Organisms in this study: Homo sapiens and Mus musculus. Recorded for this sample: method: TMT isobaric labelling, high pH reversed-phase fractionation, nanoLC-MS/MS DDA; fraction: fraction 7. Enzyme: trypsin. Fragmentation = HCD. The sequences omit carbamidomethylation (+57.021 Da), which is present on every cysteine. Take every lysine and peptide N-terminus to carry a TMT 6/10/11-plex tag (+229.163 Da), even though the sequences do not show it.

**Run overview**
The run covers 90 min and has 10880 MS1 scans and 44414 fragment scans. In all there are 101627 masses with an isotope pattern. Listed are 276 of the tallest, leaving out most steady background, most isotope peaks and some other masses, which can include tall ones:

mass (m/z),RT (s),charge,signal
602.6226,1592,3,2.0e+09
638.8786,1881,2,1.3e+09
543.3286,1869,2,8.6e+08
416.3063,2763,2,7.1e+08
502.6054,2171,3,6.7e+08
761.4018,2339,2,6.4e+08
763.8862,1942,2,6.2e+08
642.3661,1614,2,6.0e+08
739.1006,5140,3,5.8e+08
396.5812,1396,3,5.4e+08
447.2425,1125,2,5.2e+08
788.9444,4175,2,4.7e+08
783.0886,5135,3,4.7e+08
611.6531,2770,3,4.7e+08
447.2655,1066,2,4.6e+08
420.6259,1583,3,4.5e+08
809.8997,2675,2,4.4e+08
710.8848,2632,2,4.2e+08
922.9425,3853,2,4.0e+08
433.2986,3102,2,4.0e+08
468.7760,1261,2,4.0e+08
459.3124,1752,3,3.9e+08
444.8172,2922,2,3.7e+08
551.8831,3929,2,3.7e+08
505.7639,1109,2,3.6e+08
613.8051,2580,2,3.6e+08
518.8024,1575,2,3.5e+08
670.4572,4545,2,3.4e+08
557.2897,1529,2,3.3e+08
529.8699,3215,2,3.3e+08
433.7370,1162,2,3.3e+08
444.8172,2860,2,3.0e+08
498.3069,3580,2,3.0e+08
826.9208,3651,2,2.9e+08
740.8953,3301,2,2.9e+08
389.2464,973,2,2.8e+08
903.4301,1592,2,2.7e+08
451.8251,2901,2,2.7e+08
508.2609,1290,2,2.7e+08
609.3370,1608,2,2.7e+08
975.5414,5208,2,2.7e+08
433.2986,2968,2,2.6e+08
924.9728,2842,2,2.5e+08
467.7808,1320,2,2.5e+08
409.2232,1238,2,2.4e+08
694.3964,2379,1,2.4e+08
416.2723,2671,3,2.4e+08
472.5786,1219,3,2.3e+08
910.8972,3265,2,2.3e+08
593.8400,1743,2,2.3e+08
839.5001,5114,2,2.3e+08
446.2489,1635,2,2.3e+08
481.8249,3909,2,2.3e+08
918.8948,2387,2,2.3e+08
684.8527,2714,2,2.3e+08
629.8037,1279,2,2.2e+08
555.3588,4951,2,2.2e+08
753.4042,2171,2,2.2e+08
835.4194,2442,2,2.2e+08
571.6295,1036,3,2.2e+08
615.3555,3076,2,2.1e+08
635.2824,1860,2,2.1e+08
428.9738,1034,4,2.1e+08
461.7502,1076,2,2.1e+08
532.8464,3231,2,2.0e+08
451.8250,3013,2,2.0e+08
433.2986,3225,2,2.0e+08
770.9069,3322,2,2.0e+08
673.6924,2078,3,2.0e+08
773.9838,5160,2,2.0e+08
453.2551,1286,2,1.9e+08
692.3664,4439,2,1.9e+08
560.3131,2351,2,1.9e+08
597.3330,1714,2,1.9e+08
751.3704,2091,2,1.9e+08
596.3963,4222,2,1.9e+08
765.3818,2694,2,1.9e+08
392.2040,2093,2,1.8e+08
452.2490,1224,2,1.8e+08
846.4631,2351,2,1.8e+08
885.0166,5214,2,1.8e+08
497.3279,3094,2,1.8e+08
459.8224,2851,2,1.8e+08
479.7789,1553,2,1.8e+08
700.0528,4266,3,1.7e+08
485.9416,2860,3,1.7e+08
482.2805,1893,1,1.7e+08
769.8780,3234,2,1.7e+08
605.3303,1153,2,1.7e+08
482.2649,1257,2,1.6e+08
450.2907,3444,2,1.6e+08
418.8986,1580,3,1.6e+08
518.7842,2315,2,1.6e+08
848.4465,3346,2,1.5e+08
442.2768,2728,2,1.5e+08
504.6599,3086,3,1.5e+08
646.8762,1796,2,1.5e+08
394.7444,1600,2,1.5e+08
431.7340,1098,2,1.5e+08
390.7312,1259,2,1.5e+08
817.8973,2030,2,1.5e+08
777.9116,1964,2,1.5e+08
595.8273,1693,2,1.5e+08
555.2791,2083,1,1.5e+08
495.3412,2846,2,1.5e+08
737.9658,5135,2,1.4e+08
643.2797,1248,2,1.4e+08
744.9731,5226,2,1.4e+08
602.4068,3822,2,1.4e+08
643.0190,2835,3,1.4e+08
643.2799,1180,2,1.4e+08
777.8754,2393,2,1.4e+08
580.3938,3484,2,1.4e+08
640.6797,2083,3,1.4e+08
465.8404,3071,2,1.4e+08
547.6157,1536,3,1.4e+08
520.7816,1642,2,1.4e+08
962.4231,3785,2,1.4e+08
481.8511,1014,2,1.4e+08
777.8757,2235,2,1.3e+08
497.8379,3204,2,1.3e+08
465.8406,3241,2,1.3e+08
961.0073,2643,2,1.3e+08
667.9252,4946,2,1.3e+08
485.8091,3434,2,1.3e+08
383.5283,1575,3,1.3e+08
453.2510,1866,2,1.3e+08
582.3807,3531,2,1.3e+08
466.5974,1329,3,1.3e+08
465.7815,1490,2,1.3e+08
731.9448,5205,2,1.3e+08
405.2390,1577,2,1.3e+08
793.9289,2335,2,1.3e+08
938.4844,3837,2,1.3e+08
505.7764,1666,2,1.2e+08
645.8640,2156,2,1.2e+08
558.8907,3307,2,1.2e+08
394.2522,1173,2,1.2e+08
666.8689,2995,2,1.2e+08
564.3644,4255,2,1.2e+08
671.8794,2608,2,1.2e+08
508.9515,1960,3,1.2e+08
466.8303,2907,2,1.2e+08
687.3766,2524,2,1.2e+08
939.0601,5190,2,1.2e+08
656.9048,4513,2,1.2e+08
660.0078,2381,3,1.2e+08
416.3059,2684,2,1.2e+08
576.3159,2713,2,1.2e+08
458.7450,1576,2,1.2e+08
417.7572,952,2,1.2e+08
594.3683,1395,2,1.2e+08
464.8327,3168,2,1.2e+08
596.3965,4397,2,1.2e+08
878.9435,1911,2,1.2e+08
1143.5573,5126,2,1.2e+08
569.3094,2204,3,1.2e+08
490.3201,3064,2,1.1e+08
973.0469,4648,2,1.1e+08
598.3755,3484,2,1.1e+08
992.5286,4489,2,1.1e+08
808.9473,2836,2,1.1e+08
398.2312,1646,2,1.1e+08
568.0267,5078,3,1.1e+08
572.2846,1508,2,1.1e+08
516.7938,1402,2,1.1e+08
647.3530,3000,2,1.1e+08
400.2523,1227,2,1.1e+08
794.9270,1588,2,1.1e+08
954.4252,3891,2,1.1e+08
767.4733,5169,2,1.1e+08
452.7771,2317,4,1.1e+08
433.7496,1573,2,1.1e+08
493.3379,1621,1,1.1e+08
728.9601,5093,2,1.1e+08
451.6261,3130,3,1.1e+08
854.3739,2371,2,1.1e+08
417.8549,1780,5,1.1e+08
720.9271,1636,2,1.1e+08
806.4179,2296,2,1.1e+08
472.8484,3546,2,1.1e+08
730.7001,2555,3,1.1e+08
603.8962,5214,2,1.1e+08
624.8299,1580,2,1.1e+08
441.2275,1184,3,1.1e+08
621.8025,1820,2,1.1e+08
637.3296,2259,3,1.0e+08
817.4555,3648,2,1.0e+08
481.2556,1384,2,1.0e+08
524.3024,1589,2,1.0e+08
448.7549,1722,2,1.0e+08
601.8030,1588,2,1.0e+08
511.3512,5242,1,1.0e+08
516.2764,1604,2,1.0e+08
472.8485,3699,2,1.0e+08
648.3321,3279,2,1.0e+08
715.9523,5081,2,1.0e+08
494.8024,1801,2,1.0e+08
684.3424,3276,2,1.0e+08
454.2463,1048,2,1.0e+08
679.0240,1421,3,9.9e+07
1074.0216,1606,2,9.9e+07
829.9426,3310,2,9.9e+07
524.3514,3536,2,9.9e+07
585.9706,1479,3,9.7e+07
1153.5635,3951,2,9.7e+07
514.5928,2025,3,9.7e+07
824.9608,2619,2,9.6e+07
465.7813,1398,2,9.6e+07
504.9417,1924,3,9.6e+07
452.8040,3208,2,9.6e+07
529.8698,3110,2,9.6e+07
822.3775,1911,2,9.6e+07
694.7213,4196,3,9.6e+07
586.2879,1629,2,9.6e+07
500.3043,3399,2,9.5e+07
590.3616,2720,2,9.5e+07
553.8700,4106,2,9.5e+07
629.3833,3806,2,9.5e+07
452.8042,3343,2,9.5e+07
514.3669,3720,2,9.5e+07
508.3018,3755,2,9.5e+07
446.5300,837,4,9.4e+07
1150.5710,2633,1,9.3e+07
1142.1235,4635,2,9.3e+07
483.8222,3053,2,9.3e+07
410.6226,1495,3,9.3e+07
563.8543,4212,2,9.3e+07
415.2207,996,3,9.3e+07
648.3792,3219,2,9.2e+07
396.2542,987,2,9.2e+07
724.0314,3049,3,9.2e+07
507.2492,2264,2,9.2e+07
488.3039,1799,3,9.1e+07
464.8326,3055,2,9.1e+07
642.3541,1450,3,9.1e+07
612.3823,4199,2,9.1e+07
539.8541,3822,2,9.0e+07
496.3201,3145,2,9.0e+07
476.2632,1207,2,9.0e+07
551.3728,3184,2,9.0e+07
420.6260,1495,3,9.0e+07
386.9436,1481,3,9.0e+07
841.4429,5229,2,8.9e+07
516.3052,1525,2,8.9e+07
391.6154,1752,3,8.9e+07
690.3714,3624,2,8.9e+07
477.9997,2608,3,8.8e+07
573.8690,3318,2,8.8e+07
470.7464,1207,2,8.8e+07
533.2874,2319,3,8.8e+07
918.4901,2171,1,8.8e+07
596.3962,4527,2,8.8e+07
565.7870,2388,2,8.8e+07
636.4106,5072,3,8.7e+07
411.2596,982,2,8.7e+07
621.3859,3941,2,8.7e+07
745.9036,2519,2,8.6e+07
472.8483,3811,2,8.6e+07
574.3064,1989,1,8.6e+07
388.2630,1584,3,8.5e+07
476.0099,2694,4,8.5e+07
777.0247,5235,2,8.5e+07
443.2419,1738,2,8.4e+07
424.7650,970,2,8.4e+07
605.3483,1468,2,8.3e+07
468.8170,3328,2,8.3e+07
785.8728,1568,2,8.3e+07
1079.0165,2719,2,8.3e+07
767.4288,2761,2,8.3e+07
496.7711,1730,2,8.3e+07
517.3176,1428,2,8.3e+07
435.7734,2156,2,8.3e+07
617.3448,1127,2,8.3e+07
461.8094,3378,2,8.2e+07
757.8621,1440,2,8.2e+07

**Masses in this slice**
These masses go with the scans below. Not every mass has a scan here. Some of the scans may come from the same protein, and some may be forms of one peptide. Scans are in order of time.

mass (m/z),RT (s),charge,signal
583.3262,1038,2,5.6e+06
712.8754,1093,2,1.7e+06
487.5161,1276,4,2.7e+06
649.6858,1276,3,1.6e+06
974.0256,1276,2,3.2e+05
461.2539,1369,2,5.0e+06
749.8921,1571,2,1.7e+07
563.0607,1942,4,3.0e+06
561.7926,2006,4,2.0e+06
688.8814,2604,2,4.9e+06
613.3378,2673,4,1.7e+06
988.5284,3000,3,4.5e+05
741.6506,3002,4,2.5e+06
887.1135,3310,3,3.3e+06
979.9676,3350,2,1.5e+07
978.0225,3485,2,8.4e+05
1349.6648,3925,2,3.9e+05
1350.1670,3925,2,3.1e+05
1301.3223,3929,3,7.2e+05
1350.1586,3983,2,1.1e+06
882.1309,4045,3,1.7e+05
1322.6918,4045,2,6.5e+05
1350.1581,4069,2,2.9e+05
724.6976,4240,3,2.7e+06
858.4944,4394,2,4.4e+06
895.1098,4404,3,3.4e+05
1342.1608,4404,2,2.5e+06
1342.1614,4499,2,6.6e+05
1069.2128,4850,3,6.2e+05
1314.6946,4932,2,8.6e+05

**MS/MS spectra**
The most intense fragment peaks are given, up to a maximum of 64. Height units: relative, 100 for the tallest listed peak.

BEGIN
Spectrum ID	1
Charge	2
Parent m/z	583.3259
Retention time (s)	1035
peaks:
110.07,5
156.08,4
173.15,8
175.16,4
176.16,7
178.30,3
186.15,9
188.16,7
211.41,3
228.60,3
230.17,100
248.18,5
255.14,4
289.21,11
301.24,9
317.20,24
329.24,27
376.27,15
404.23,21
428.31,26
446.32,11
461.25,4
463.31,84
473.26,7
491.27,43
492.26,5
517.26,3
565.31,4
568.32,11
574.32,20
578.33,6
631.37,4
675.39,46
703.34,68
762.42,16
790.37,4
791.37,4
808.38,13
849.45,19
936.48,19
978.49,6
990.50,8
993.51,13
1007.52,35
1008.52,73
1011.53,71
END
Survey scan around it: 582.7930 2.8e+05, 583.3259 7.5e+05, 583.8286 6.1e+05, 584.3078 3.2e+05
Best hit: SSSPDSK (0.99)
Labelled peaks: 230.17 -> tag ion, 289.21 -> a_1+, 317.20 -> b_1+, 376.27 -> y_1+, 404.23 -> b_2+, 463.31 -> y_2+, 473.26 -> b_3-H2O+, 491.27 -> b_3+, 574.32 -> precursor-H2O++, 578.33 -> y_3+, 675.39 -> y_4+, 703.34 -> b_5+, 762.42 -> y_5+, 790.37 -> b_6+, 849.45 -> y_6+

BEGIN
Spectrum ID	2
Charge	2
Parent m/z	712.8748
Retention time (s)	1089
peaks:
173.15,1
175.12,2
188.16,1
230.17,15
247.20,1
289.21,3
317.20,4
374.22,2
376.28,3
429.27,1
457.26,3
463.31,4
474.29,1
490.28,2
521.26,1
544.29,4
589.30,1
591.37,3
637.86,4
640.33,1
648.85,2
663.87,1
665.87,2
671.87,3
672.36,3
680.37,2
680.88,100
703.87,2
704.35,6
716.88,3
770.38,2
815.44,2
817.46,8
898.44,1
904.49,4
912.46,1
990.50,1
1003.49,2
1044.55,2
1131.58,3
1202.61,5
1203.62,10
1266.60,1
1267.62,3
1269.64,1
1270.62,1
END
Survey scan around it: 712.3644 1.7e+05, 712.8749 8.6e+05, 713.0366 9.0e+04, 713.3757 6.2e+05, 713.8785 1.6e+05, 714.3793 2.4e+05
Best hit: SGM(ox)SPEQSK (0.90)
Labelled peaks: 230.17 -> tag ion, 289.21 -> a_1+, 317.20 -> b_1+, 374.22 -> b_2+, 376.28 -> y_1+, 457.26 -> b_3-CH4SO+, 463.31 -> y_2+, 521.26 -> b_3+, 544.29 -> b_4-CH4SO+, 591.37 -> y_3+, 680.88 -> precursor-CH4SO++, 703.87 -> precursor-H2O++, 817.46 -> y_5+, 898.44 -> b_7-CH4SO+, 904.49 -> y_6+, 1044.55 -> y_8-CH4SO+

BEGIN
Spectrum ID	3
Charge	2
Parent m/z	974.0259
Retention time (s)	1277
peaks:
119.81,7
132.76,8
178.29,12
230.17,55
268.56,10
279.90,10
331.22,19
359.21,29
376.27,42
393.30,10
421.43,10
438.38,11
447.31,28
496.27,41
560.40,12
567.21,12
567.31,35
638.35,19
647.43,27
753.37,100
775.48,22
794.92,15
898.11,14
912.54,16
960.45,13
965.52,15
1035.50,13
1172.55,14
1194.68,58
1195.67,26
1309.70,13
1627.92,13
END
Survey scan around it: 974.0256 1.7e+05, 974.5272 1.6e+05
Best hit: EHAADGPQHQSLAK (0.99)
Labelled peaks: 230.17 -> tag ion, 331.22 -> a_1+, 359.21 -> b_1+, 376.27 -> y_1+, 447.31 -> y_2+, 496.27 -> b_2+, 560.40 -> y_3+, 567.31 -> b_3+, 638.35 -> b_4+, 647.43 -> y_4+, 753.37 -> b_5+, 775.48 -> y_5+, 794.92 -> y_13++, 912.54 -> y_6+, 965.52 -> precursor-NH3++, 1035.50 -> b_8+, 1172.55 -> b_9+, 1194.68 -> y_9+, 1309.70 -> y_10+

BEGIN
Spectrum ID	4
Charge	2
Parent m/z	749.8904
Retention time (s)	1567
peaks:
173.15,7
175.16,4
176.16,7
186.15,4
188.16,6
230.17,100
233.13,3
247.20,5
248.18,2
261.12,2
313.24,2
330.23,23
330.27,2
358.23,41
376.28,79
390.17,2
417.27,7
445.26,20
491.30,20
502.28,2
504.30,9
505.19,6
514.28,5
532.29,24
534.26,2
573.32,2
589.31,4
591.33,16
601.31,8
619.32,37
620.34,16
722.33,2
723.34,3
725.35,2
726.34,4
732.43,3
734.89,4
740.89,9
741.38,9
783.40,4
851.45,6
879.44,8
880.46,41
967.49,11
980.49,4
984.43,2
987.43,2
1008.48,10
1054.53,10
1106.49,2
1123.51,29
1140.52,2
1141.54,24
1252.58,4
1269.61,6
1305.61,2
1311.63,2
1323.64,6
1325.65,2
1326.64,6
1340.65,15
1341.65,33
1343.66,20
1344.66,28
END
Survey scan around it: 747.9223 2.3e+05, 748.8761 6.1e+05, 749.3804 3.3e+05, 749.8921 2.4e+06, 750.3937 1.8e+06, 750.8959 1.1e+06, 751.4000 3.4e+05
Best hit: QSSSPYEDK (0.99)
Labelled peaks: 230.17 -> tag ion, 233.13 -> PY-CO internal, 261.12 -> PY internal, 330.23 -> a_1+, 358.23 -> b_1+, 376.28 -> y_1+, 390.17 -> PYE internal, 417.27 -> a_2+, 445.26 -> b_2+, 491.30 -> y_2+, 504.30 -> a_3+, 505.19 -> PYED internal, 514.28 -> b_3-H2O+, 532.29 -> b_3+, 591.33 -> a_4+, 601.31 -> b_4-H2O+, 619.32 -> b_4+, 620.34 -> y_3+, 740.89 -> precursor-H2O++, 741.38 -> precursor-NH3++, 783.40 -> y_4+, 851.45 -> a_6+, 879.44 -> b_6+, 880.46 -> y_5+, 967.49 -> y_6+, 980.49 -> a_7+, 1008.48 -> b_7+, 1054.53 -> y_7+, 1106.49 -> b_8-NH3+, 1123.51 -> b_8+

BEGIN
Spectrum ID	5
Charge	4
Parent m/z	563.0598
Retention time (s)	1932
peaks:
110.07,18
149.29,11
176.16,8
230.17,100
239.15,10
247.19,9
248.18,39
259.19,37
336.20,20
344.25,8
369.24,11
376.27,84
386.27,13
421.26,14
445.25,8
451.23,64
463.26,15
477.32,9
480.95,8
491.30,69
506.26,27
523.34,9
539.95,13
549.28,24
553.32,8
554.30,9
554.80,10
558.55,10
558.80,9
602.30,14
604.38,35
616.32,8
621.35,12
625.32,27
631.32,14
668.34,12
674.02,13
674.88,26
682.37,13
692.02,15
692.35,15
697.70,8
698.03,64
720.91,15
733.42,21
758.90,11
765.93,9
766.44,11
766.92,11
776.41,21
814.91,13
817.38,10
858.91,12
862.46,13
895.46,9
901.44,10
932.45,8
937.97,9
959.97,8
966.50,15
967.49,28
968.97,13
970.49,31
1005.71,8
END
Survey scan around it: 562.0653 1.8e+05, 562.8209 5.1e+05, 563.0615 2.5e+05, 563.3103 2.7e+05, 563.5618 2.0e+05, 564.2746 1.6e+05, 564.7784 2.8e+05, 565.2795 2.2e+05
Best hit: RPSESDKEEELDK (0.99)
Labelled peaks: 230.17 -> tag ion, 376.27 -> y_1+, 386.27 -> b_1+, 451.23 -> b_6++, 491.30 -> y_2+, 506.26 -> b_9+++, 549.28 -> b_10+++, 553.32 -> b_3-NH3+, 558.55 -> precursor-H2O++++, 558.80 -> precursor-NH3++++, 604.38 -> y_3+, 621.35 -> b_7-NH3++, 625.32 -> b_12+++, 674.88 -> y_7++, 682.37 -> b_4-NH3+, 733.42 -> y_4+, 758.90 -> b_9++, 814.91 -> b_10-NH3++, 862.46 -> y_5+, 901.44 -> b_6+

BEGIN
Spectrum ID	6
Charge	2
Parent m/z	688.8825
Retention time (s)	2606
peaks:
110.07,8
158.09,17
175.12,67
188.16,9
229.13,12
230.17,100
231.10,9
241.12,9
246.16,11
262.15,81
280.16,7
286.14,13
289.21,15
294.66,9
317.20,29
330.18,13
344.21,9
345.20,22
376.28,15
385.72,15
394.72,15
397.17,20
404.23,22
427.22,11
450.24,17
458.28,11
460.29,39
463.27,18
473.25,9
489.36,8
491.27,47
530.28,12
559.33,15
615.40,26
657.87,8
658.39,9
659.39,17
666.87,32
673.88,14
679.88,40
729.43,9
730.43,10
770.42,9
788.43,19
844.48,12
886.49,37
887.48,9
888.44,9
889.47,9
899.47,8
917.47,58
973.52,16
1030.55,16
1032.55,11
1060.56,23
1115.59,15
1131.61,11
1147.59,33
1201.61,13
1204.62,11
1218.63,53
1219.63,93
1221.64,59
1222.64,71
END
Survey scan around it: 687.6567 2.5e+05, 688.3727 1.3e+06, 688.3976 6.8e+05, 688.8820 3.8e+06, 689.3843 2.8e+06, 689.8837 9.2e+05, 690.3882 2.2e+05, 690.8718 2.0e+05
Best hit: SSSPVTELTAR (0.99)
Labelled peaks: 158.09 -> y_1-NH3+, 175.12 -> y_1+, 229.13 -> y_2-NH3+, 230.17 -> tag ion, 246.16 -> y_2+, 289.21 -> a_1+, 317.20 -> b_1+, 330.18 -> y_3-NH3+, 404.23 -> b_2+, 427.22 -> PVTE internal, 460.29 -> y_4+, 463.27 -> a_3+, 473.25 -> b_3-H2O+, 491.27 -> b_3+, 679.88 -> precursor-H2O++, 770.42 -> b_6-H2O+, 788.43 -> b_6+, 886.49 -> y_8+, 899.47 -> b_7-H2O+, 917.47 -> b_7+, 973.52 -> y_9+, 1030.55 -> b_8+, 1060.56 -> y_10+, 1131.61 -> b_9+

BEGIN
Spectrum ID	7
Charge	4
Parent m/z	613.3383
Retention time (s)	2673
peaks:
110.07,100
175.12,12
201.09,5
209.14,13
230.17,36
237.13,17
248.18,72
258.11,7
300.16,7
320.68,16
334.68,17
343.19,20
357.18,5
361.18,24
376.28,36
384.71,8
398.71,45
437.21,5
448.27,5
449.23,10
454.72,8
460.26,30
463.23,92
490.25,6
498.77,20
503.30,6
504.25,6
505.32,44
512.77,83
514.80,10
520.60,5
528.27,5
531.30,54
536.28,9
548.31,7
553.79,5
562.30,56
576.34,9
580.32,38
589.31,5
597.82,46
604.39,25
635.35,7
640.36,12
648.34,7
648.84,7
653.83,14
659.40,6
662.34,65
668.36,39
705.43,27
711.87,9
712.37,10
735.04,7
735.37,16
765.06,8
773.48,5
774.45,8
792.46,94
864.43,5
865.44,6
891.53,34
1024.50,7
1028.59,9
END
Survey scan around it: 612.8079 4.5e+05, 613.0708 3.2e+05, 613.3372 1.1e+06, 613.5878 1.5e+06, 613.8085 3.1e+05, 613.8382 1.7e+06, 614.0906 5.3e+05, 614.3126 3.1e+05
Best hit: TEAHQEVVAEVHVSTVEK (0.99)
Labelled peaks: 110.07 -> imm(H), 201.09 -> EA internal, 209.14 -> VH-CO internal, 230.17 -> tag ion, 237.13 -> VH internal, 258.11 -> QE internal, 300.16 -> VAE internal, 334.68 -> b_4++, 357.18 -> QEV internal, 376.28 -> y_1+, 398.71 -> b_5++, 437.21 -> AEVH internal, 454.72 -> b_6-NH3++, 460.26 -> b_2+, 463.23 -> b_6++, 503.30 -> a_3+, 504.25 -> b_7-NH3++, 505.32 -> y_2+, 512.77 -> b_7++, 514.80 -> y_7++, 520.60 -> b_12+++, 531.30 -> b_3+, 553.79 -> b_8-NH3++, 562.30 -> b_8++, 589.31 -> b_9-NH3++, 597.82 -> b_9++, 604.39 -> y_3+, 640.36 -> a_4+, 653.83 -> b_10-NH3++, 662.34 -> b_10++, 668.36 -> b_4+, 705.43 -> y_4+, 711.87 -> b_11++, 712.37 -> b_11++ M+1, 774.45 -> y_5-H2O+, 792.46 -> y_5+, 891.53 -> y_6+, 1028.59 -> y_7+

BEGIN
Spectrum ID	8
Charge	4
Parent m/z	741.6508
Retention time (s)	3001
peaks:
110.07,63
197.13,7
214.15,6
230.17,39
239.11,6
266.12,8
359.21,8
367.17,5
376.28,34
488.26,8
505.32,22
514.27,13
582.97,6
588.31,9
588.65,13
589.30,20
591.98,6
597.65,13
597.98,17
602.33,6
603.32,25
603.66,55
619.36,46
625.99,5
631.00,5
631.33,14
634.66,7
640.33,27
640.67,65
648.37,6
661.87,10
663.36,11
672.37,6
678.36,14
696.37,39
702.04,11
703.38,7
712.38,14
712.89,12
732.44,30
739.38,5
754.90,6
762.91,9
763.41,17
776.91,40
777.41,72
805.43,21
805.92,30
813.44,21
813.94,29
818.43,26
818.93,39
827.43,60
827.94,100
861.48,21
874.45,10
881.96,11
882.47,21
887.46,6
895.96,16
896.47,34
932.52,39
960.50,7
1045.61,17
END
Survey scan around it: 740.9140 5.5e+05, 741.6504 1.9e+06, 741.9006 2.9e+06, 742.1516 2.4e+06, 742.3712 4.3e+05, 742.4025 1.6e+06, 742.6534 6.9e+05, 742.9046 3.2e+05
Best hit: EETPGQRPVVTETHQLAELNEK (0.99)
Labelled peaks: 110.07 -> imm(H), 197.13 -> PV internal, 230.17 -> tag ion, 239.11 -> TH internal, 266.12 -> HQ internal, 359.21 -> b_1+, 367.17 -> THQ internal, 376.28 -> y_1+, 488.26 -> b_2+, 505.32 -> y_2+, 514.27 -> b_7++, 589.30 -> b_3+, 597.65 -> b_14+++, 597.98 -> b_14+++ M+1, 602.33 -> y_3-NH3+, 603.32 -> b_9-H2O++, 619.36 -> y_3+, 640.33 -> b_15+++, 661.87 -> b_10++, 703.38 -> b_11-H2O++, 732.44 -> y_4+, 776.91 -> b_12++, 777.41 -> b_12++ M+1, 818.43 -> b_13-H2O++, 818.93 -> b_13-H2O++ M+1, 827.43 -> b_13++, 827.94 -> b_13++ M+1, 861.48 -> y_5+, 895.96 -> b_14++, 896.47 -> b_14++ M+1, 932.52 -> y_6+, 1045.61 -> y_7+

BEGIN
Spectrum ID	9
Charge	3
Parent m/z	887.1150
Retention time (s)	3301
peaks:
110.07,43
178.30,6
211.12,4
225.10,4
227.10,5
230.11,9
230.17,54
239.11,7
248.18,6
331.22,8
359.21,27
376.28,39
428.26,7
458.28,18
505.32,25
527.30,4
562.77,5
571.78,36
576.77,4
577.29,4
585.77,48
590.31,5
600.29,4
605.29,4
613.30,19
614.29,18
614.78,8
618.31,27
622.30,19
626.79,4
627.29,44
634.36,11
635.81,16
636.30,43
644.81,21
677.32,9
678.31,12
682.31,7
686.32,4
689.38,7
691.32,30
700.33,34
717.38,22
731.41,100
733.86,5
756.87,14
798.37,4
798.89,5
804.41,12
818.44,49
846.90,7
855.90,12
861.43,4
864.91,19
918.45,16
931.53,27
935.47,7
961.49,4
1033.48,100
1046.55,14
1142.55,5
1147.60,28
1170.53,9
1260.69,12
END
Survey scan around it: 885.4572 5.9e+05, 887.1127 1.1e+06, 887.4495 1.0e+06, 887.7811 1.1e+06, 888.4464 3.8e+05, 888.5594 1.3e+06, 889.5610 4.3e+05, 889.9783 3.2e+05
Best hit: EVCVSGGDHTQLTDLSPEEK (0.99)
Labelled peaks: 110.07 -> imm(H), 211.12 -> HT-CO internal, 227.10 -> PE internal, 230.11 -> TQ internal, 230.17 -> tag ion, 239.11 -> HT internal, 331.22 -> a_1+, 359.21 -> b_1+, 376.28 -> y_1+, 458.28 -> b_2+, 505.32 -> y_2+, 576.77 -> b_9-H2O++, 585.77 -> b_9++, 590.31 -> a_3+, 618.31 -> b_3+, 627.29 -> b_10-H2O++, 634.36 -> y_3+, 636.30 -> b_10++, 689.38 -> a_4+, 691.32 -> b_11-H2O++, 700.33 -> b_11++, 717.38 -> b_4+, 731.41 -> y_4+, 756.87 -> b_12++, 798.89 -> b_13-NH3++, 804.41 -> b_5+, 818.44 -> y_5+, 855.90 -> b_14-H2O++, 861.43 -> b_6+, 864.91 -> b_14++, 918.45 -> b_7+, 931.53 -> y_6+, 1033.48 -> b_8+, 1046.55 -> y_7+, 1147.60 -> y_8+, 1260.69 -> y_9+

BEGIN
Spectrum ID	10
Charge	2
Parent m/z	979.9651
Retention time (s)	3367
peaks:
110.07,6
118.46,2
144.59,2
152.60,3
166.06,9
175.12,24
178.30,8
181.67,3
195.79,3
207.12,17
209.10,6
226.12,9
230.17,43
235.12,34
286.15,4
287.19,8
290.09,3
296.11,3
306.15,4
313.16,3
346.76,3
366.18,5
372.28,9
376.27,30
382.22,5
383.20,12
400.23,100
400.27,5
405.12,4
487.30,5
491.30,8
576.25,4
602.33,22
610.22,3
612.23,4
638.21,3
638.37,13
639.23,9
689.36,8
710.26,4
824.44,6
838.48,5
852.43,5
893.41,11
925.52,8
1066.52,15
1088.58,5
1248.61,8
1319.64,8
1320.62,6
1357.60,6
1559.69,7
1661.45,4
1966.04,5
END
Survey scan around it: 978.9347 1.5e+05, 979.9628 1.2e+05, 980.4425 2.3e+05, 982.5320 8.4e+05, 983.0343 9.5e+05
Best hit: GISDSYVDGSSFDPQR (0.99)
Labelled peaks: 175.12 -> y_1+, 226.12 -> PQ internal, 230.17 -> tag ion, 286.15 -> y_2-NH3+, 287.19 -> b_1+, 372.28 -> a_2+, 382.22 -> y_3-H2O+, 383.20 -> y_3-NH3+, 400.23 -> y_3+, 400.27 -> b_2+, 487.30 -> b_3+, 602.33 -> b_4+, 689.36 -> b_5+, 824.44 -> a_6+, 852.43 -> b_6+, 893.41 -> y_8+, 1066.52 -> b_8+, 1357.60 -> y_12+, 1559.69 -> b_13+

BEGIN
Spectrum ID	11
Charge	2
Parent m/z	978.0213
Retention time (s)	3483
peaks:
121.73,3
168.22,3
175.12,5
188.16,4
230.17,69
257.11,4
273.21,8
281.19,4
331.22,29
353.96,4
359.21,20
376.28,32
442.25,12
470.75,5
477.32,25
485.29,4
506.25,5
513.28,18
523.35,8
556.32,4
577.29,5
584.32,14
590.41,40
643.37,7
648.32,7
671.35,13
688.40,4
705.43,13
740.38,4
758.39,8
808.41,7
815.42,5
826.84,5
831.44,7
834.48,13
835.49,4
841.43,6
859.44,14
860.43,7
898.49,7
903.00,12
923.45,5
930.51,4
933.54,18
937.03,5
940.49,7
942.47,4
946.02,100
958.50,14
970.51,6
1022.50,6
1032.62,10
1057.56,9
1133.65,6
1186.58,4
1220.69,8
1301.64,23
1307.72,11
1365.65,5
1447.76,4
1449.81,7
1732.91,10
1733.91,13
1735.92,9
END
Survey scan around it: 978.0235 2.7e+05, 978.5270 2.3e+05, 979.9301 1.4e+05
Best hit: EM(ox)AASSTVVEDITK (0.99)
Labelled peaks: 230.17 -> tag ion, 331.22 -> a_1+, 359.21 -> b_1+, 376.28 -> y_1+, 442.25 -> b_2-CH4SO+, 477.32 -> y_2+, 506.25 -> b_2+, 513.28 -> b_3-CH4SO+, 577.29 -> b_3+, 584.32 -> b_4-CH4SO+, 590.41 -> y_3+, 648.32 -> b_4+, 671.35 -> b_5-CH4SO+, 688.40 -> y_4-NH3+, 705.43 -> y_4+, 758.39 -> b_6-CH4SO+, 834.48 -> y_5+, 859.44 -> b_7-CH4SO+, 923.45 -> b_7+, 933.54 -> y_6+, 946.02 -> precursor-CH4SO++, 958.50 -> b_8-CH4SO+, 1022.50 -> b_8+, 1032.62 -> y_7+, 1057.56 -> b_9-CH4SO+, 1133.65 -> y_8+, 1220.69 -> y_9+, 1301.64 -> b_11-CH4SO+, 1307.72 -> y_10+, 1365.65 -> b_11+, 1449.81 -> y_12+

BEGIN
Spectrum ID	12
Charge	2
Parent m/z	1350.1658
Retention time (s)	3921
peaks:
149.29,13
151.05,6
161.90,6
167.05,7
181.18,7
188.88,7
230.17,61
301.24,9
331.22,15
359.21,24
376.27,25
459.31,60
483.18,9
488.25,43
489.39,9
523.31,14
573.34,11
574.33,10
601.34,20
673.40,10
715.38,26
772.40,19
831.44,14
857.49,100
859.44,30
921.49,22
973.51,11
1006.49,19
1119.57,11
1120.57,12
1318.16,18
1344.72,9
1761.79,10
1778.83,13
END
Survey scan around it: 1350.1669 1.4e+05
Best hit: EELNGSFLNQTEADPSVDM(ox)K as its M+1 isotope (0.75); else EELNGSFLN(deam)QTEADPSVDM(ox)K (0.15); else EELNGSFLNQ(deam)TEADPSVDM(ox)K (0.05)
The extra dalton could be deamidation or an isotope peak.
Labelled peaks, assuming the first: 230.17 -> tag ion, 331.22 -> a_1+, 359.21 -> b_1+, 376.27 -> y_1+, 459.31 -> y_2-CH4SO+, 488.25 -> b_2+, 523.31 -> y_2+, 573.34 -> a_3+, 601.34 -> b_3+, 715.38 -> b_4+, 772.40 -> b_5+, 831.44 -> a_6+, 857.49 -> y_6-CH4SO+, 859.44 -> b_6+, 921.49 -> y_6+, 1006.49 -> b_7+, 1119.57 -> b_8+, 1120.57 -> b_8+ M+1

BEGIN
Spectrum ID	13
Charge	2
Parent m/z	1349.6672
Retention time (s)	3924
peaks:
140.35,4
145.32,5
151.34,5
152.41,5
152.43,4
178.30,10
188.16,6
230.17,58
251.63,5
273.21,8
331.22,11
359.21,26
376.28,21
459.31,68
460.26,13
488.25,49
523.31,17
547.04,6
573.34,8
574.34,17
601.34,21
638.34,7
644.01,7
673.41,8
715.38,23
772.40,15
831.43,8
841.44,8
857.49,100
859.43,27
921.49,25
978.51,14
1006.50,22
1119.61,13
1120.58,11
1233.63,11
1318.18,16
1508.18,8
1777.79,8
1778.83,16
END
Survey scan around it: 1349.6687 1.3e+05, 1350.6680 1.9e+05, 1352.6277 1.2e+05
Best hit: EELNGSFLNQTEADPSVDM(ox)K (0.99)
Labelled peaks: 230.17 -> tag ion, 331.22 -> a_1+, 359.21 -> b_1+, 376.28 -> y_1+, 459.31 -> y_2-CH4SO+, 460.26 -> a_2+, 488.25 -> b_2+, 523.31 -> y_2+, 573.34 -> a_3+, 574.34 -> y_3-CH4SO+, 601.34 -> b_3+, 638.34 -> y_3+, 673.41 -> y_4-CH4SO+, 715.38 -> b_4+, 772.40 -> b_5+, 857.49 -> y_6-CH4SO+, 859.43 -> b_6+, 921.49 -> y_6+, 978.51 -> a_7+, 1006.50 -> b_7+, 1119.61 -> b_8+, 1233.63 -> b_9+

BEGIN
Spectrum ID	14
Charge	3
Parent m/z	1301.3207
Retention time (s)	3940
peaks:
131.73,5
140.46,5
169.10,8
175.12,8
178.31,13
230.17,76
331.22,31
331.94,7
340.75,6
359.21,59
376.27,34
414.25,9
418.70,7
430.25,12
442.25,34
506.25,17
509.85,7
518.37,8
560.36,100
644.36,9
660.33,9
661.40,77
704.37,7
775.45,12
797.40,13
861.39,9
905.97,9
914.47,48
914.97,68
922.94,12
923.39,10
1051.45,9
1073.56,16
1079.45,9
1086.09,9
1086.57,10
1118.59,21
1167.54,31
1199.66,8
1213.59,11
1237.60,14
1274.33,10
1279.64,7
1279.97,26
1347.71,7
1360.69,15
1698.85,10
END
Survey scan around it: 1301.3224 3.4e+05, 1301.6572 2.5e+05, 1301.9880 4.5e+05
Best hit: EM(ox)PGSNIESSPEVEERPAVLSALDQSQSQPSK as its M+1 isotope (0.85); else another sequence or form (0.15)
Labelled peaks: 230.17 -> tag ion, 331.22 -> a_1+, 359.21 -> b_1+, 376.27 -> y_1+, 442.25 -> b_2-CH4SO+, 506.25 -> b_2+, 560.36 -> y_3+, 775.45 -> y_5+, 797.40 -> b_6-CH4SO+, 861.39 -> b_6+, 1118.59 -> y_8+, 1199.66 -> y_20++, 1213.59 -> b_10-CH4SO+

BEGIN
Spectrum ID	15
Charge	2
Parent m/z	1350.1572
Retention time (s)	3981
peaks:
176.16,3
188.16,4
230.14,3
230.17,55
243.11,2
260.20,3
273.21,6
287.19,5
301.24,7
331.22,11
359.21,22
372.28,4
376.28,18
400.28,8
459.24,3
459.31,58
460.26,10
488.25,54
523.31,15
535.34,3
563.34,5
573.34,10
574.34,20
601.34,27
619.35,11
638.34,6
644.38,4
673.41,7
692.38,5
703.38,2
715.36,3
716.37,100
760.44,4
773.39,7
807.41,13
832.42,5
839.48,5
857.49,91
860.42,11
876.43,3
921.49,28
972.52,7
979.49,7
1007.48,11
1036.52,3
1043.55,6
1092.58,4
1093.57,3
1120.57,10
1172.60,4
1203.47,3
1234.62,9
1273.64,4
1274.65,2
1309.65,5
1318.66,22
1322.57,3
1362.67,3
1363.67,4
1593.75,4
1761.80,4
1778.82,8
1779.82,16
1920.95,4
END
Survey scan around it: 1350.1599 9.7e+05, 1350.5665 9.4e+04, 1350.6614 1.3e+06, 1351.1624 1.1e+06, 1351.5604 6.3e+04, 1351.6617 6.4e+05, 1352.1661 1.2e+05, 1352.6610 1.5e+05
Relative to scan 13, the neutral mass is about 0.98 Da heavier. The peaks in common include that scan's b_1+, b_2+, b_3+, y_1+, y_2+, y_3+ and y_6+. Moved by the same mass: that scan's b_4+ to 716.37, b_5+ to 773.39, b_6+ to 860.42, b_7+ to 1007.48, b_8+ to 1120.57.
Best hit: EELN(deam)GSFLNQTEADPSVDM(ox)K (0.99)
Labelled peaks: 230.17 -> tag ion, 243.11 -> NQ internal, 331.22 -> a_1+, 359.21 -> b_1+, 376.28 -> y_1+, 459.31 -> y_2-CH4SO+, 460.26 -> a_2+, 488.25 -> b_2+, 523.31 -> y_2+, 573.34 -> a_3+, 574.34 -> y_3-CH4SO+, 601.34 -> b_3+, 638.34 -> y_3+, 673.41 -> y_4-CH4SO+, 716.37 -> b_4+, 760.44 -> y_5-CH4SO+, 773.39 -> b_5+, 807.41 -> y_5-NH3+, 832.42 -> a_6+, 857.49 -> y_6-CH4SO+, 860.42 -> b_6+, 921.49 -> y_6+, 972.52 -> y_7-CH4SO+, 979.49 -> a_7+, 1007.48 -> b_7+, 1036.52 -> y_7+, 1043.55 -> y_8-CH4SO+, 1092.58 -> a_8+, 1120.57 -> b_8+, 1172.60 -> y_9-CH4SO+, 1234.62 -> b_9+, 1362.67 -> b_10+, 1363.67 -> b_10+ M+1, 1761.80 -> b_14-NH3+, 1778.82 -> b_14+, 1779.82 -> b_14+ M+1

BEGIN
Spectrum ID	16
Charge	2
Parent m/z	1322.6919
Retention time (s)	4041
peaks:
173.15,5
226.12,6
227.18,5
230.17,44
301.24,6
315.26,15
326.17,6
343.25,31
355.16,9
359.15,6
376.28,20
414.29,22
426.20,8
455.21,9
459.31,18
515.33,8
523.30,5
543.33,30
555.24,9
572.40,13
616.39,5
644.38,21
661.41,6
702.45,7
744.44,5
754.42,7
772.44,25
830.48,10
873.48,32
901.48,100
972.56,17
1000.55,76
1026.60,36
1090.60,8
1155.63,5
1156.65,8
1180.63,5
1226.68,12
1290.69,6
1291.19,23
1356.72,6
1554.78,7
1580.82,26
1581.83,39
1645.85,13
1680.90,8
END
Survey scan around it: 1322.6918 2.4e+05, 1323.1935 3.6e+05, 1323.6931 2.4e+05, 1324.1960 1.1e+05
Best hit: LAETQEVPQEAEPVEELM(ox)K (0.99)
Labelled peaks: 226.12 -> PQ internal, 230.17 -> tag ion, 315.26 -> a_1+, 343.25 -> b_1+, 355.16 -> PQE internal, 359.15 -> ETQ internal, 376.28 -> y_1+, 414.29 -> b_2+, 426.20 -> PQEA internal, 455.21 -> EPVE internal, 459.31 -> y_2-CH4SO+, 515.33 -> a_3+, 523.30 -> y_2+, 543.33 -> b_3+, 555.24 -> PQEAE internal, 572.40 -> y_3-CH4SO+, 616.39 -> a_4+, 644.38 -> b_4+, 744.44 -> a_5+, 754.42 -> b_5-H2O+, 772.44 -> b_5+, 830.48 -> y_5-CH4SO+, 873.48 -> a_6+, 901.48 -> b_6+, 972.56 -> a_7+, 1000.55 -> b_7+, 1026.60 -> y_7-CH4SO+, 1090.60 -> y_7+, 1226.68 -> y_9-CH4SO+, 1290.69 -> y_9+, 1554.78 -> b_12+

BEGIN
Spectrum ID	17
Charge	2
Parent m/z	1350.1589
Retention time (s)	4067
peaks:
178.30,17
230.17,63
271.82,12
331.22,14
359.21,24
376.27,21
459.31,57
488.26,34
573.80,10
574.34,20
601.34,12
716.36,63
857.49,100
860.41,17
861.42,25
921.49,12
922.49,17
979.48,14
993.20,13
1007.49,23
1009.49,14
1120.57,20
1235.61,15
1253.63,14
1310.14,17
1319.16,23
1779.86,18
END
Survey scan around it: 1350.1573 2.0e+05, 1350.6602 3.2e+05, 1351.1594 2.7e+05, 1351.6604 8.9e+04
Same precursor as scan 15. Shared peaks include that scan's b_2+, b_3+, b_4+, b_6+, b_7+, b_8+, y_1+ and y_6+.
Best hit: EELN(deam)GSFLNQTEADPSVDM(ox)K (0.80); else EELN(deam)GSFLNQTEADP(ox)SVDMK (0.10)
The peaks do not settle the modification site.
Labelled peaks, assuming the first: 230.17 -> tag ion, 331.22 -> a_1+, 359.21 -> b_1+, 376.27 -> y_1+, 459.31 -> y_2-CH4SO+, 488.26 -> b_2+, 574.34 -> y_3-CH4SO+, 601.34 -> b_3+, 716.36 -> b_4+, 857.49 -> y_6-CH4SO+, 860.41 -> b_6+, 921.49 -> y_6+, 1007.49 -> b_7+, 1120.57 -> b_8+

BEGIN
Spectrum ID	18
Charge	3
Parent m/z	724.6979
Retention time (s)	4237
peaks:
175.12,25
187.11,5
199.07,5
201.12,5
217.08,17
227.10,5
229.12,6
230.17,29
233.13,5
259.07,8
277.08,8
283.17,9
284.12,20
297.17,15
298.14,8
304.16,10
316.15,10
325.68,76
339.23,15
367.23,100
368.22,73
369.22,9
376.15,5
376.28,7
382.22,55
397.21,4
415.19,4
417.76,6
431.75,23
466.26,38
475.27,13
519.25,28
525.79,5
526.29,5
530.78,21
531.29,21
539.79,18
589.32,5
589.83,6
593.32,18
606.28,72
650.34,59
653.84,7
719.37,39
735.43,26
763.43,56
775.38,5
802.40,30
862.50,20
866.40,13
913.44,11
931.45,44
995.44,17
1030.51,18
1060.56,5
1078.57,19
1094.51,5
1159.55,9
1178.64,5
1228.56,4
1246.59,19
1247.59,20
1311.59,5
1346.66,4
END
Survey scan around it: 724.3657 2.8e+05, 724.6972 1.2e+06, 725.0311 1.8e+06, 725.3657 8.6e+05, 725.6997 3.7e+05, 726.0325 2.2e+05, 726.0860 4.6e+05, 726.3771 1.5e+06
Best hit: HPEGIVSEVEM(ox)LSSQER (0.99)
Labelled peaks: 175.12 -> y_1+, 187.11 -> VS internal, 199.07 -> SE-H2O internal, 201.12 -> LS internal, 217.08 -> SE internal, 227.10 -> PE internal, 229.12 -> EV internal, 230.17 -> tag ion, 259.07 -> EM(ox)-H2O internal, 277.08 -> EM(ox) internal, 284.12 -> PEG internal, 297.17 -> b_3++, 298.14 -> VSE-H2O internal, 304.16 -> y_2+, 316.15 -> VSE internal, 325.68 -> b_4++, 339.23 -> a_1+, 367.23 -> b_1+, 376.15 -> VEM(ox) internal, 382.22 -> b_5++, 397.21 -> PEGI internal, 415.19 -> y_3-NH3+, 431.75 -> b_6++, 466.26 -> b_7-H2O++, 475.27 -> b_7++, 519.25 -> y_4+, 530.78 -> b_8-H2O++, 531.29 -> b_8-H2O++ M+1, 539.79 -> b_8++, 589.32 -> b_9++, 589.83 -> b_9++ M+1, 593.32 -> b_3+, 606.28 -> y_5+, 650.34 -> b_4+, 653.84 -> b_10++, 719.37 -> y_6+, 735.43 -> a_5+, 763.43 -> b_5+, 802.40 -> y_7-CH4SO+, 862.50 -> b_6+, 866.40 -> y_7+, 931.45 -> y_8-CH4SO+, 995.44 -> y_8+, 1030.51 -> y_9-CH4SO+, 1060.56 -> b_8-H2O+, 1078.57 -> b_8+, 1094.51 -> y_9+, 1159.55 -> y_10-CH4SO+, 1246.59 -> y_11-CH4SO+, 1247.59 -> y_11-CH4SO+ M+1

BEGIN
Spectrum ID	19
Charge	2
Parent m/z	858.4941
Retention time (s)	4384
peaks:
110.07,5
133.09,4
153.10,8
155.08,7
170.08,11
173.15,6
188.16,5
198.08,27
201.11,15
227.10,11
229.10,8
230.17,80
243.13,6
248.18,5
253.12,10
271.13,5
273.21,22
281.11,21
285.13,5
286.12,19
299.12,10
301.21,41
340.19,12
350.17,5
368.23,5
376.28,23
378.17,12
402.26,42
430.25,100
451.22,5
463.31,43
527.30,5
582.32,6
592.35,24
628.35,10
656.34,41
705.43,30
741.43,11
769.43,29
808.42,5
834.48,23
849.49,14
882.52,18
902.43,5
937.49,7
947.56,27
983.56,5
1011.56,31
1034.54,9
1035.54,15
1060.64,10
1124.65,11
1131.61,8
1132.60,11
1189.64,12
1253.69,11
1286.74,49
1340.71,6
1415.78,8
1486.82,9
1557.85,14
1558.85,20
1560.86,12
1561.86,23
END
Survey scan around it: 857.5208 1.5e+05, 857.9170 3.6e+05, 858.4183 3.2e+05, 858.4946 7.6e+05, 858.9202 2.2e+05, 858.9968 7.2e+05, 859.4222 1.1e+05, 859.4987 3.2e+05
Best hit: AEPEILELESK (0.99)
Labelled peaks: 227.10 -> EP internal, 230.17 -> tag ion, 243.13 -> EI internal, 273.21 -> a_1+, 301.21 -> b_1+, 340.19 -> PEI internal, 376.28 -> y_1+, 402.26 -> a_2+, 430.25 -> b_2+, 463.31 -> y_2+, 527.30 -> b_3+, 582.32 -> PEILE internal, 592.35 -> y_3+, 628.35 -> a_4+, 656.34 -> b_4+, 705.43 -> y_4+, 741.43 -> a_5+, 769.43 -> b_5+, 834.48 -> y_5+, 849.49 -> precursor-H2O++, 882.52 -> b_6+, 947.56 -> y_6+, 983.56 -> a_7+, 1011.56 -> b_7+, 1060.64 -> y_7+, 1124.65 -> b_8+, 1253.69 -> b_9+, 1286.74 -> y_9+, 1340.71 -> b_10+, 1415.78 -> y_10+

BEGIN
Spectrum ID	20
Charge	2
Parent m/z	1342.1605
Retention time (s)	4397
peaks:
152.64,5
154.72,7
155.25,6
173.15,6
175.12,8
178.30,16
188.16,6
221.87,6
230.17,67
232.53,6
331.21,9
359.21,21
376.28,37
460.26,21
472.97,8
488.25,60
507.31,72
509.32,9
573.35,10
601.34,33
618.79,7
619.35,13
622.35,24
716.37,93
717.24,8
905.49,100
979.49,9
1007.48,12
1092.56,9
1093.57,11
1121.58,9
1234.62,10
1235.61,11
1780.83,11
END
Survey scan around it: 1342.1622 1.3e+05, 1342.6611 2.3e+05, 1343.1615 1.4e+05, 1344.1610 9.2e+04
Against scan 15, this peptide measures about 15.99 Da lighter. The peaks in common include that scan's b_1+, b_2+, b_3+, b_4+, b_7+, b_9+ and y_1+. Shifted by that mass: that scan's y_2+ to 507.31, y_3+ to 622.35, y_6+ to 905.49.
Best hit: EELN(deam)GSFLNQTEADPSVDMK (0.99)
Labelled peaks: 230.17 -> tag ion, 331.21 -> a_1+, 359.21 -> b_1+, 376.28 -> y_1+, 460.26 -> a_2+, 488.25 -> b_2+, 507.31 -> y_2+, 573.35 -> a_3+, 601.34 -> b_3+, 622.35 -> y_3+, 716.37 -> b_4+, 905.49 -> y_6+, 979.49 -> a_7+, 1007.48 -> b_7+, 1234.62 -> b_9+

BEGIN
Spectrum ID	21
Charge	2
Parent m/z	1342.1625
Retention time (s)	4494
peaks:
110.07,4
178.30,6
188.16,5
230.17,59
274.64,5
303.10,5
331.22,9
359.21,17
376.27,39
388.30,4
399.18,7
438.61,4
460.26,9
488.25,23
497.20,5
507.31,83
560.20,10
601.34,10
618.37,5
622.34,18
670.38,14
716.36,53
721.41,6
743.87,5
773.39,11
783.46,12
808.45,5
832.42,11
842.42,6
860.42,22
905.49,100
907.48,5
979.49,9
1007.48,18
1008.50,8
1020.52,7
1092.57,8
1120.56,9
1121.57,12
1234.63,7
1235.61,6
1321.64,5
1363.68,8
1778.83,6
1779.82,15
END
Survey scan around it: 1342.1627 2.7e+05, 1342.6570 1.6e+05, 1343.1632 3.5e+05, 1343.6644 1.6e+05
The same precursor as scan 20, but 2 min later. Shared peaks include scan 20's b_3+, b_4+, b_7+, b_9+, y_1+, y_2+, y_3+ and y_6+.
Best hit: EELN(deam)GSFLNQTEADPSVDMK (0.99)
Labelled peaks: 230.17 -> tag ion, 331.22 -> a_1+, 359.21 -> b_1+, 376.27 -> y_1+, 399.18 -> DPSV internal, 460.26 -> a_2+, 488.25 -> b_2+, 507.31 -> y_2+, 601.34 -> b_3+, 622.34 -> y_3+, 716.36 -> b_4+, 721.41 -> y_4+, 773.39 -> b_5+, 808.45 -> y_5+, 832.42 -> a_6+, 842.42 -> b_6-H2O+, 860.42 -> b_6+, 905.49 -> y_6+, 979.49 -> a_7+, 1007.48 -> b_7+, 1020.52 -> y_7+, 1120.56 -> b_8+, 1234.63 -> b_9+, 1321.64 -> y_10+, 1778.83 -> b_14+

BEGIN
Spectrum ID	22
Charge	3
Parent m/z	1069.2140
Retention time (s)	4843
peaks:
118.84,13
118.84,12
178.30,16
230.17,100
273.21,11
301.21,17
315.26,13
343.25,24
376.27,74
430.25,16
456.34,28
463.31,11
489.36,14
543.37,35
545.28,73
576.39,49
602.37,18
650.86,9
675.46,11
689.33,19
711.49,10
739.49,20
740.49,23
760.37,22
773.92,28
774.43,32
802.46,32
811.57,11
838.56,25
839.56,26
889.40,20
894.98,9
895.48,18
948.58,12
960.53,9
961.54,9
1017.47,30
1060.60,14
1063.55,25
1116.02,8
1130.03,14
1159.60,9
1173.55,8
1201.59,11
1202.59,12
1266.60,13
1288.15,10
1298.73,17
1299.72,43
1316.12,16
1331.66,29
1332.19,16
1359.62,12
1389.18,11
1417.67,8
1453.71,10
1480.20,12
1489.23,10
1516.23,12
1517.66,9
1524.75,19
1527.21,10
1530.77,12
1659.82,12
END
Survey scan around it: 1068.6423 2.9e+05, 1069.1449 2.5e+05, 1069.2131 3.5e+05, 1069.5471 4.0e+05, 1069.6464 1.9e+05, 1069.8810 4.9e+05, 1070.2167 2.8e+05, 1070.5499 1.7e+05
Best hit: AEDSGAEQLASEIEPSREESWVSIK (0.99)
Labelled peaks: 230.17 -> tag ion, 273.21 -> a_1+, 301.21 -> b_1+, 376.27 -> y_1+, 430.25 -> b_2+, 489.36 -> y_2+, 545.28 -> b_3+, 576.39 -> y_3+, 675.46 -> y_4+, 689.33 -> b_5+, 760.37 -> b_6+, 773.92 -> y_11++, 774.43 -> y_11++ M+1, 889.40 -> b_7+, 894.98 -> y_13++, 895.48 -> y_13++ M+1, 948.58 -> y_6+, 1017.47 -> b_8+, 1063.55 -> precursor-NH3+++, 1201.59 -> b_10+, 1202.59 -> b_10+ M+1, 1417.67 -> b_12+
Probably co-isolated: LLSPVVPQISAPQSNK/2 at m/z 1068.64, with 456.34 -> b_2+, 543.37 -> b_3+, 739.49 -> b_5+, 802.46 -> y_5+, 838.56 -> b_6+, 960.53 -> y_7+, 1298.73 -> y_10+

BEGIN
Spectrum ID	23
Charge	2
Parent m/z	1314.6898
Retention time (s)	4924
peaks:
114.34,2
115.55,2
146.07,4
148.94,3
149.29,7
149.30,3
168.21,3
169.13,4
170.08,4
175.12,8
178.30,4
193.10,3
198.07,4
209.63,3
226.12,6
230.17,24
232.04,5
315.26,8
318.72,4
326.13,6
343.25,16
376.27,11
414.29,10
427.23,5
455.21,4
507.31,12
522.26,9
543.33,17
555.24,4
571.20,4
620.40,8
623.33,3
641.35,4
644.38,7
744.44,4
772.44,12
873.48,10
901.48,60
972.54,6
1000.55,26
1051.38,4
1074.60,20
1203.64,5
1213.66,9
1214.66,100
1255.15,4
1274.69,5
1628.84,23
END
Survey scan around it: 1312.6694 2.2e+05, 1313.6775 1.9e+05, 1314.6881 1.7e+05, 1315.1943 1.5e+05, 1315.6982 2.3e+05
Relative to scan 16, this peptide measures about 16.00 Da lighter. Shared peaks include scan 16's b_1+, b_2+, b_3+, b_4+, b_5+, b_6+, b_7+ and y_1+. Shifted by that mass: scan 16's y_7+ to 1074.60, y_9+ to 1274.69.
Best hit: LAETQEVPQEAEPVEELMK (0.99)
Labelled peaks: 226.12 -> PQ internal, 230.17 -> tag ion, 315.26 -> a_1+, 343.25 -> b_1+, 376.27 -> y_1+, 414.29 -> b_2+, 455.21 -> EPVE internal, 507.31 -> y_2+, 543.33 -> b_3+, 555.24 -> PQEAE internal, 620.40 -> y_3+, 644.38 -> b_4+, 744.44 -> a_5+, 772.44 -> b_5+, 873.48 -> a_6+, 901.48 -> b_6+, 1000.55 -> b_7+, 1074.60 -> y_7+, 1203.64 -> y_8+, 1274.69 -> y_9+, 1628.84 -> y_12+

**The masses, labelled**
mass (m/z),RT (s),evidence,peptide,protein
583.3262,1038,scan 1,SSSPDSK,Srrm2 (or a close relative)
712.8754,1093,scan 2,SGM(ox)SPEQSK,Srrm2
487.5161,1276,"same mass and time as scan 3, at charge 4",EHAADGPQHQSLAK,Akap12
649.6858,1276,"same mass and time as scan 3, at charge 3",EHAADGPQHQSLAK,Akap12
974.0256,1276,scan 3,EHAADGPQHQSLAK,Akap12
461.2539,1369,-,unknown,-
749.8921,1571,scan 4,QSSSPYEDK,Srrm2
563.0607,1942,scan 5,RPSESDKEEELDK,Akap12
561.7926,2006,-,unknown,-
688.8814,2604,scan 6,SSSPVTELTAR,Srrm2
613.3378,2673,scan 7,TEAHQEVVAEVHVSTVEK,Akap12
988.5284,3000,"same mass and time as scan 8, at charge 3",EETPGQRPVVTETHQLAELNEK,Srrm2
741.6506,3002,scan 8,EETPGQRPVVTETHQLAELNEK,Srrm2
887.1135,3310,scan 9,EVCVSGGDHTQLTDLSPEEK,Akap12
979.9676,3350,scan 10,GISDSYVDGSSFDPQR,Srrm2
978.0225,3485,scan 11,EM(ox)AASSTVVEDITK,Akap12
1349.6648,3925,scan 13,EELNGSFLNQTEADPSVDM(ox)K,Srrm2
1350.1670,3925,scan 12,EELNGSFLNQTEADPSVDM(ox)K as its M+1 isotope (uncertain),Srrm2
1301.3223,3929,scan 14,EM(ox)PGSNIESSPEVEERPAVLSALDQSQSQPSK as its M+1 isotope,Srrm2
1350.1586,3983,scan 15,EELN(deam)GSFLNQTEADPSVDM(ox)K,Srrm2
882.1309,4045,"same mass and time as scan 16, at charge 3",LAETQEVPQEAEPVEELM(ox)K,Akap12
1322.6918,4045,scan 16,LAETQEVPQEAEPVEELM(ox)K,Akap12
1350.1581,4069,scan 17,EELN(deam)GSFLNQTEADPSVDM(ox)K (site uncertain),Srrm2
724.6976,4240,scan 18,HPEGIVSEVEM(ox)LSSQER,Akap12
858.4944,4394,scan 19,AEPEILELESK,Akap12
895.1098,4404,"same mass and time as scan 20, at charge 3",EELN(deam)GSFLNQTEADPSVDMK,Srrm2
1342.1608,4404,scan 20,EELN(deam)GSFLNQTEADPSVDMK,Srrm2
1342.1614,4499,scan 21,EELN(deam)GSFLNQTEADPSVDMK,Srrm2
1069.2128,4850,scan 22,AEDSGAEQLASEIEPSREESWVSIK,Akap12
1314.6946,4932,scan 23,LAETQEVPQEAEPVEELMK,Akap12

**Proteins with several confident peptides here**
- Scans 1, 2, 4, 6, 8, 10, 12, 13, 14, 15, 17, 20 and 21: 8 peptides of Serine/arginine repetitive matrix protein 2 (Srrm2, Q8BTI8). These scans cover residues 109-130, 140-155, 330-338, 944-950, 1066-1076, 1094-1102, 1221-1252 and 1310-1329 of its 2703 residues. 1 of the peptides could also come from a close relative.
- Scans 3, 5, 7, 9, 11, 16, 18, 19, 22 and 23: 9 peptides of A-kinase anchor protein 12 (Akap12, Q9WTQ5). These scans cover residues 105-118, 386-403, 431-449, 452-471, 476-492, 611-623, 764-788, 1495-1505 and 1619-1632 of its 1684 residues.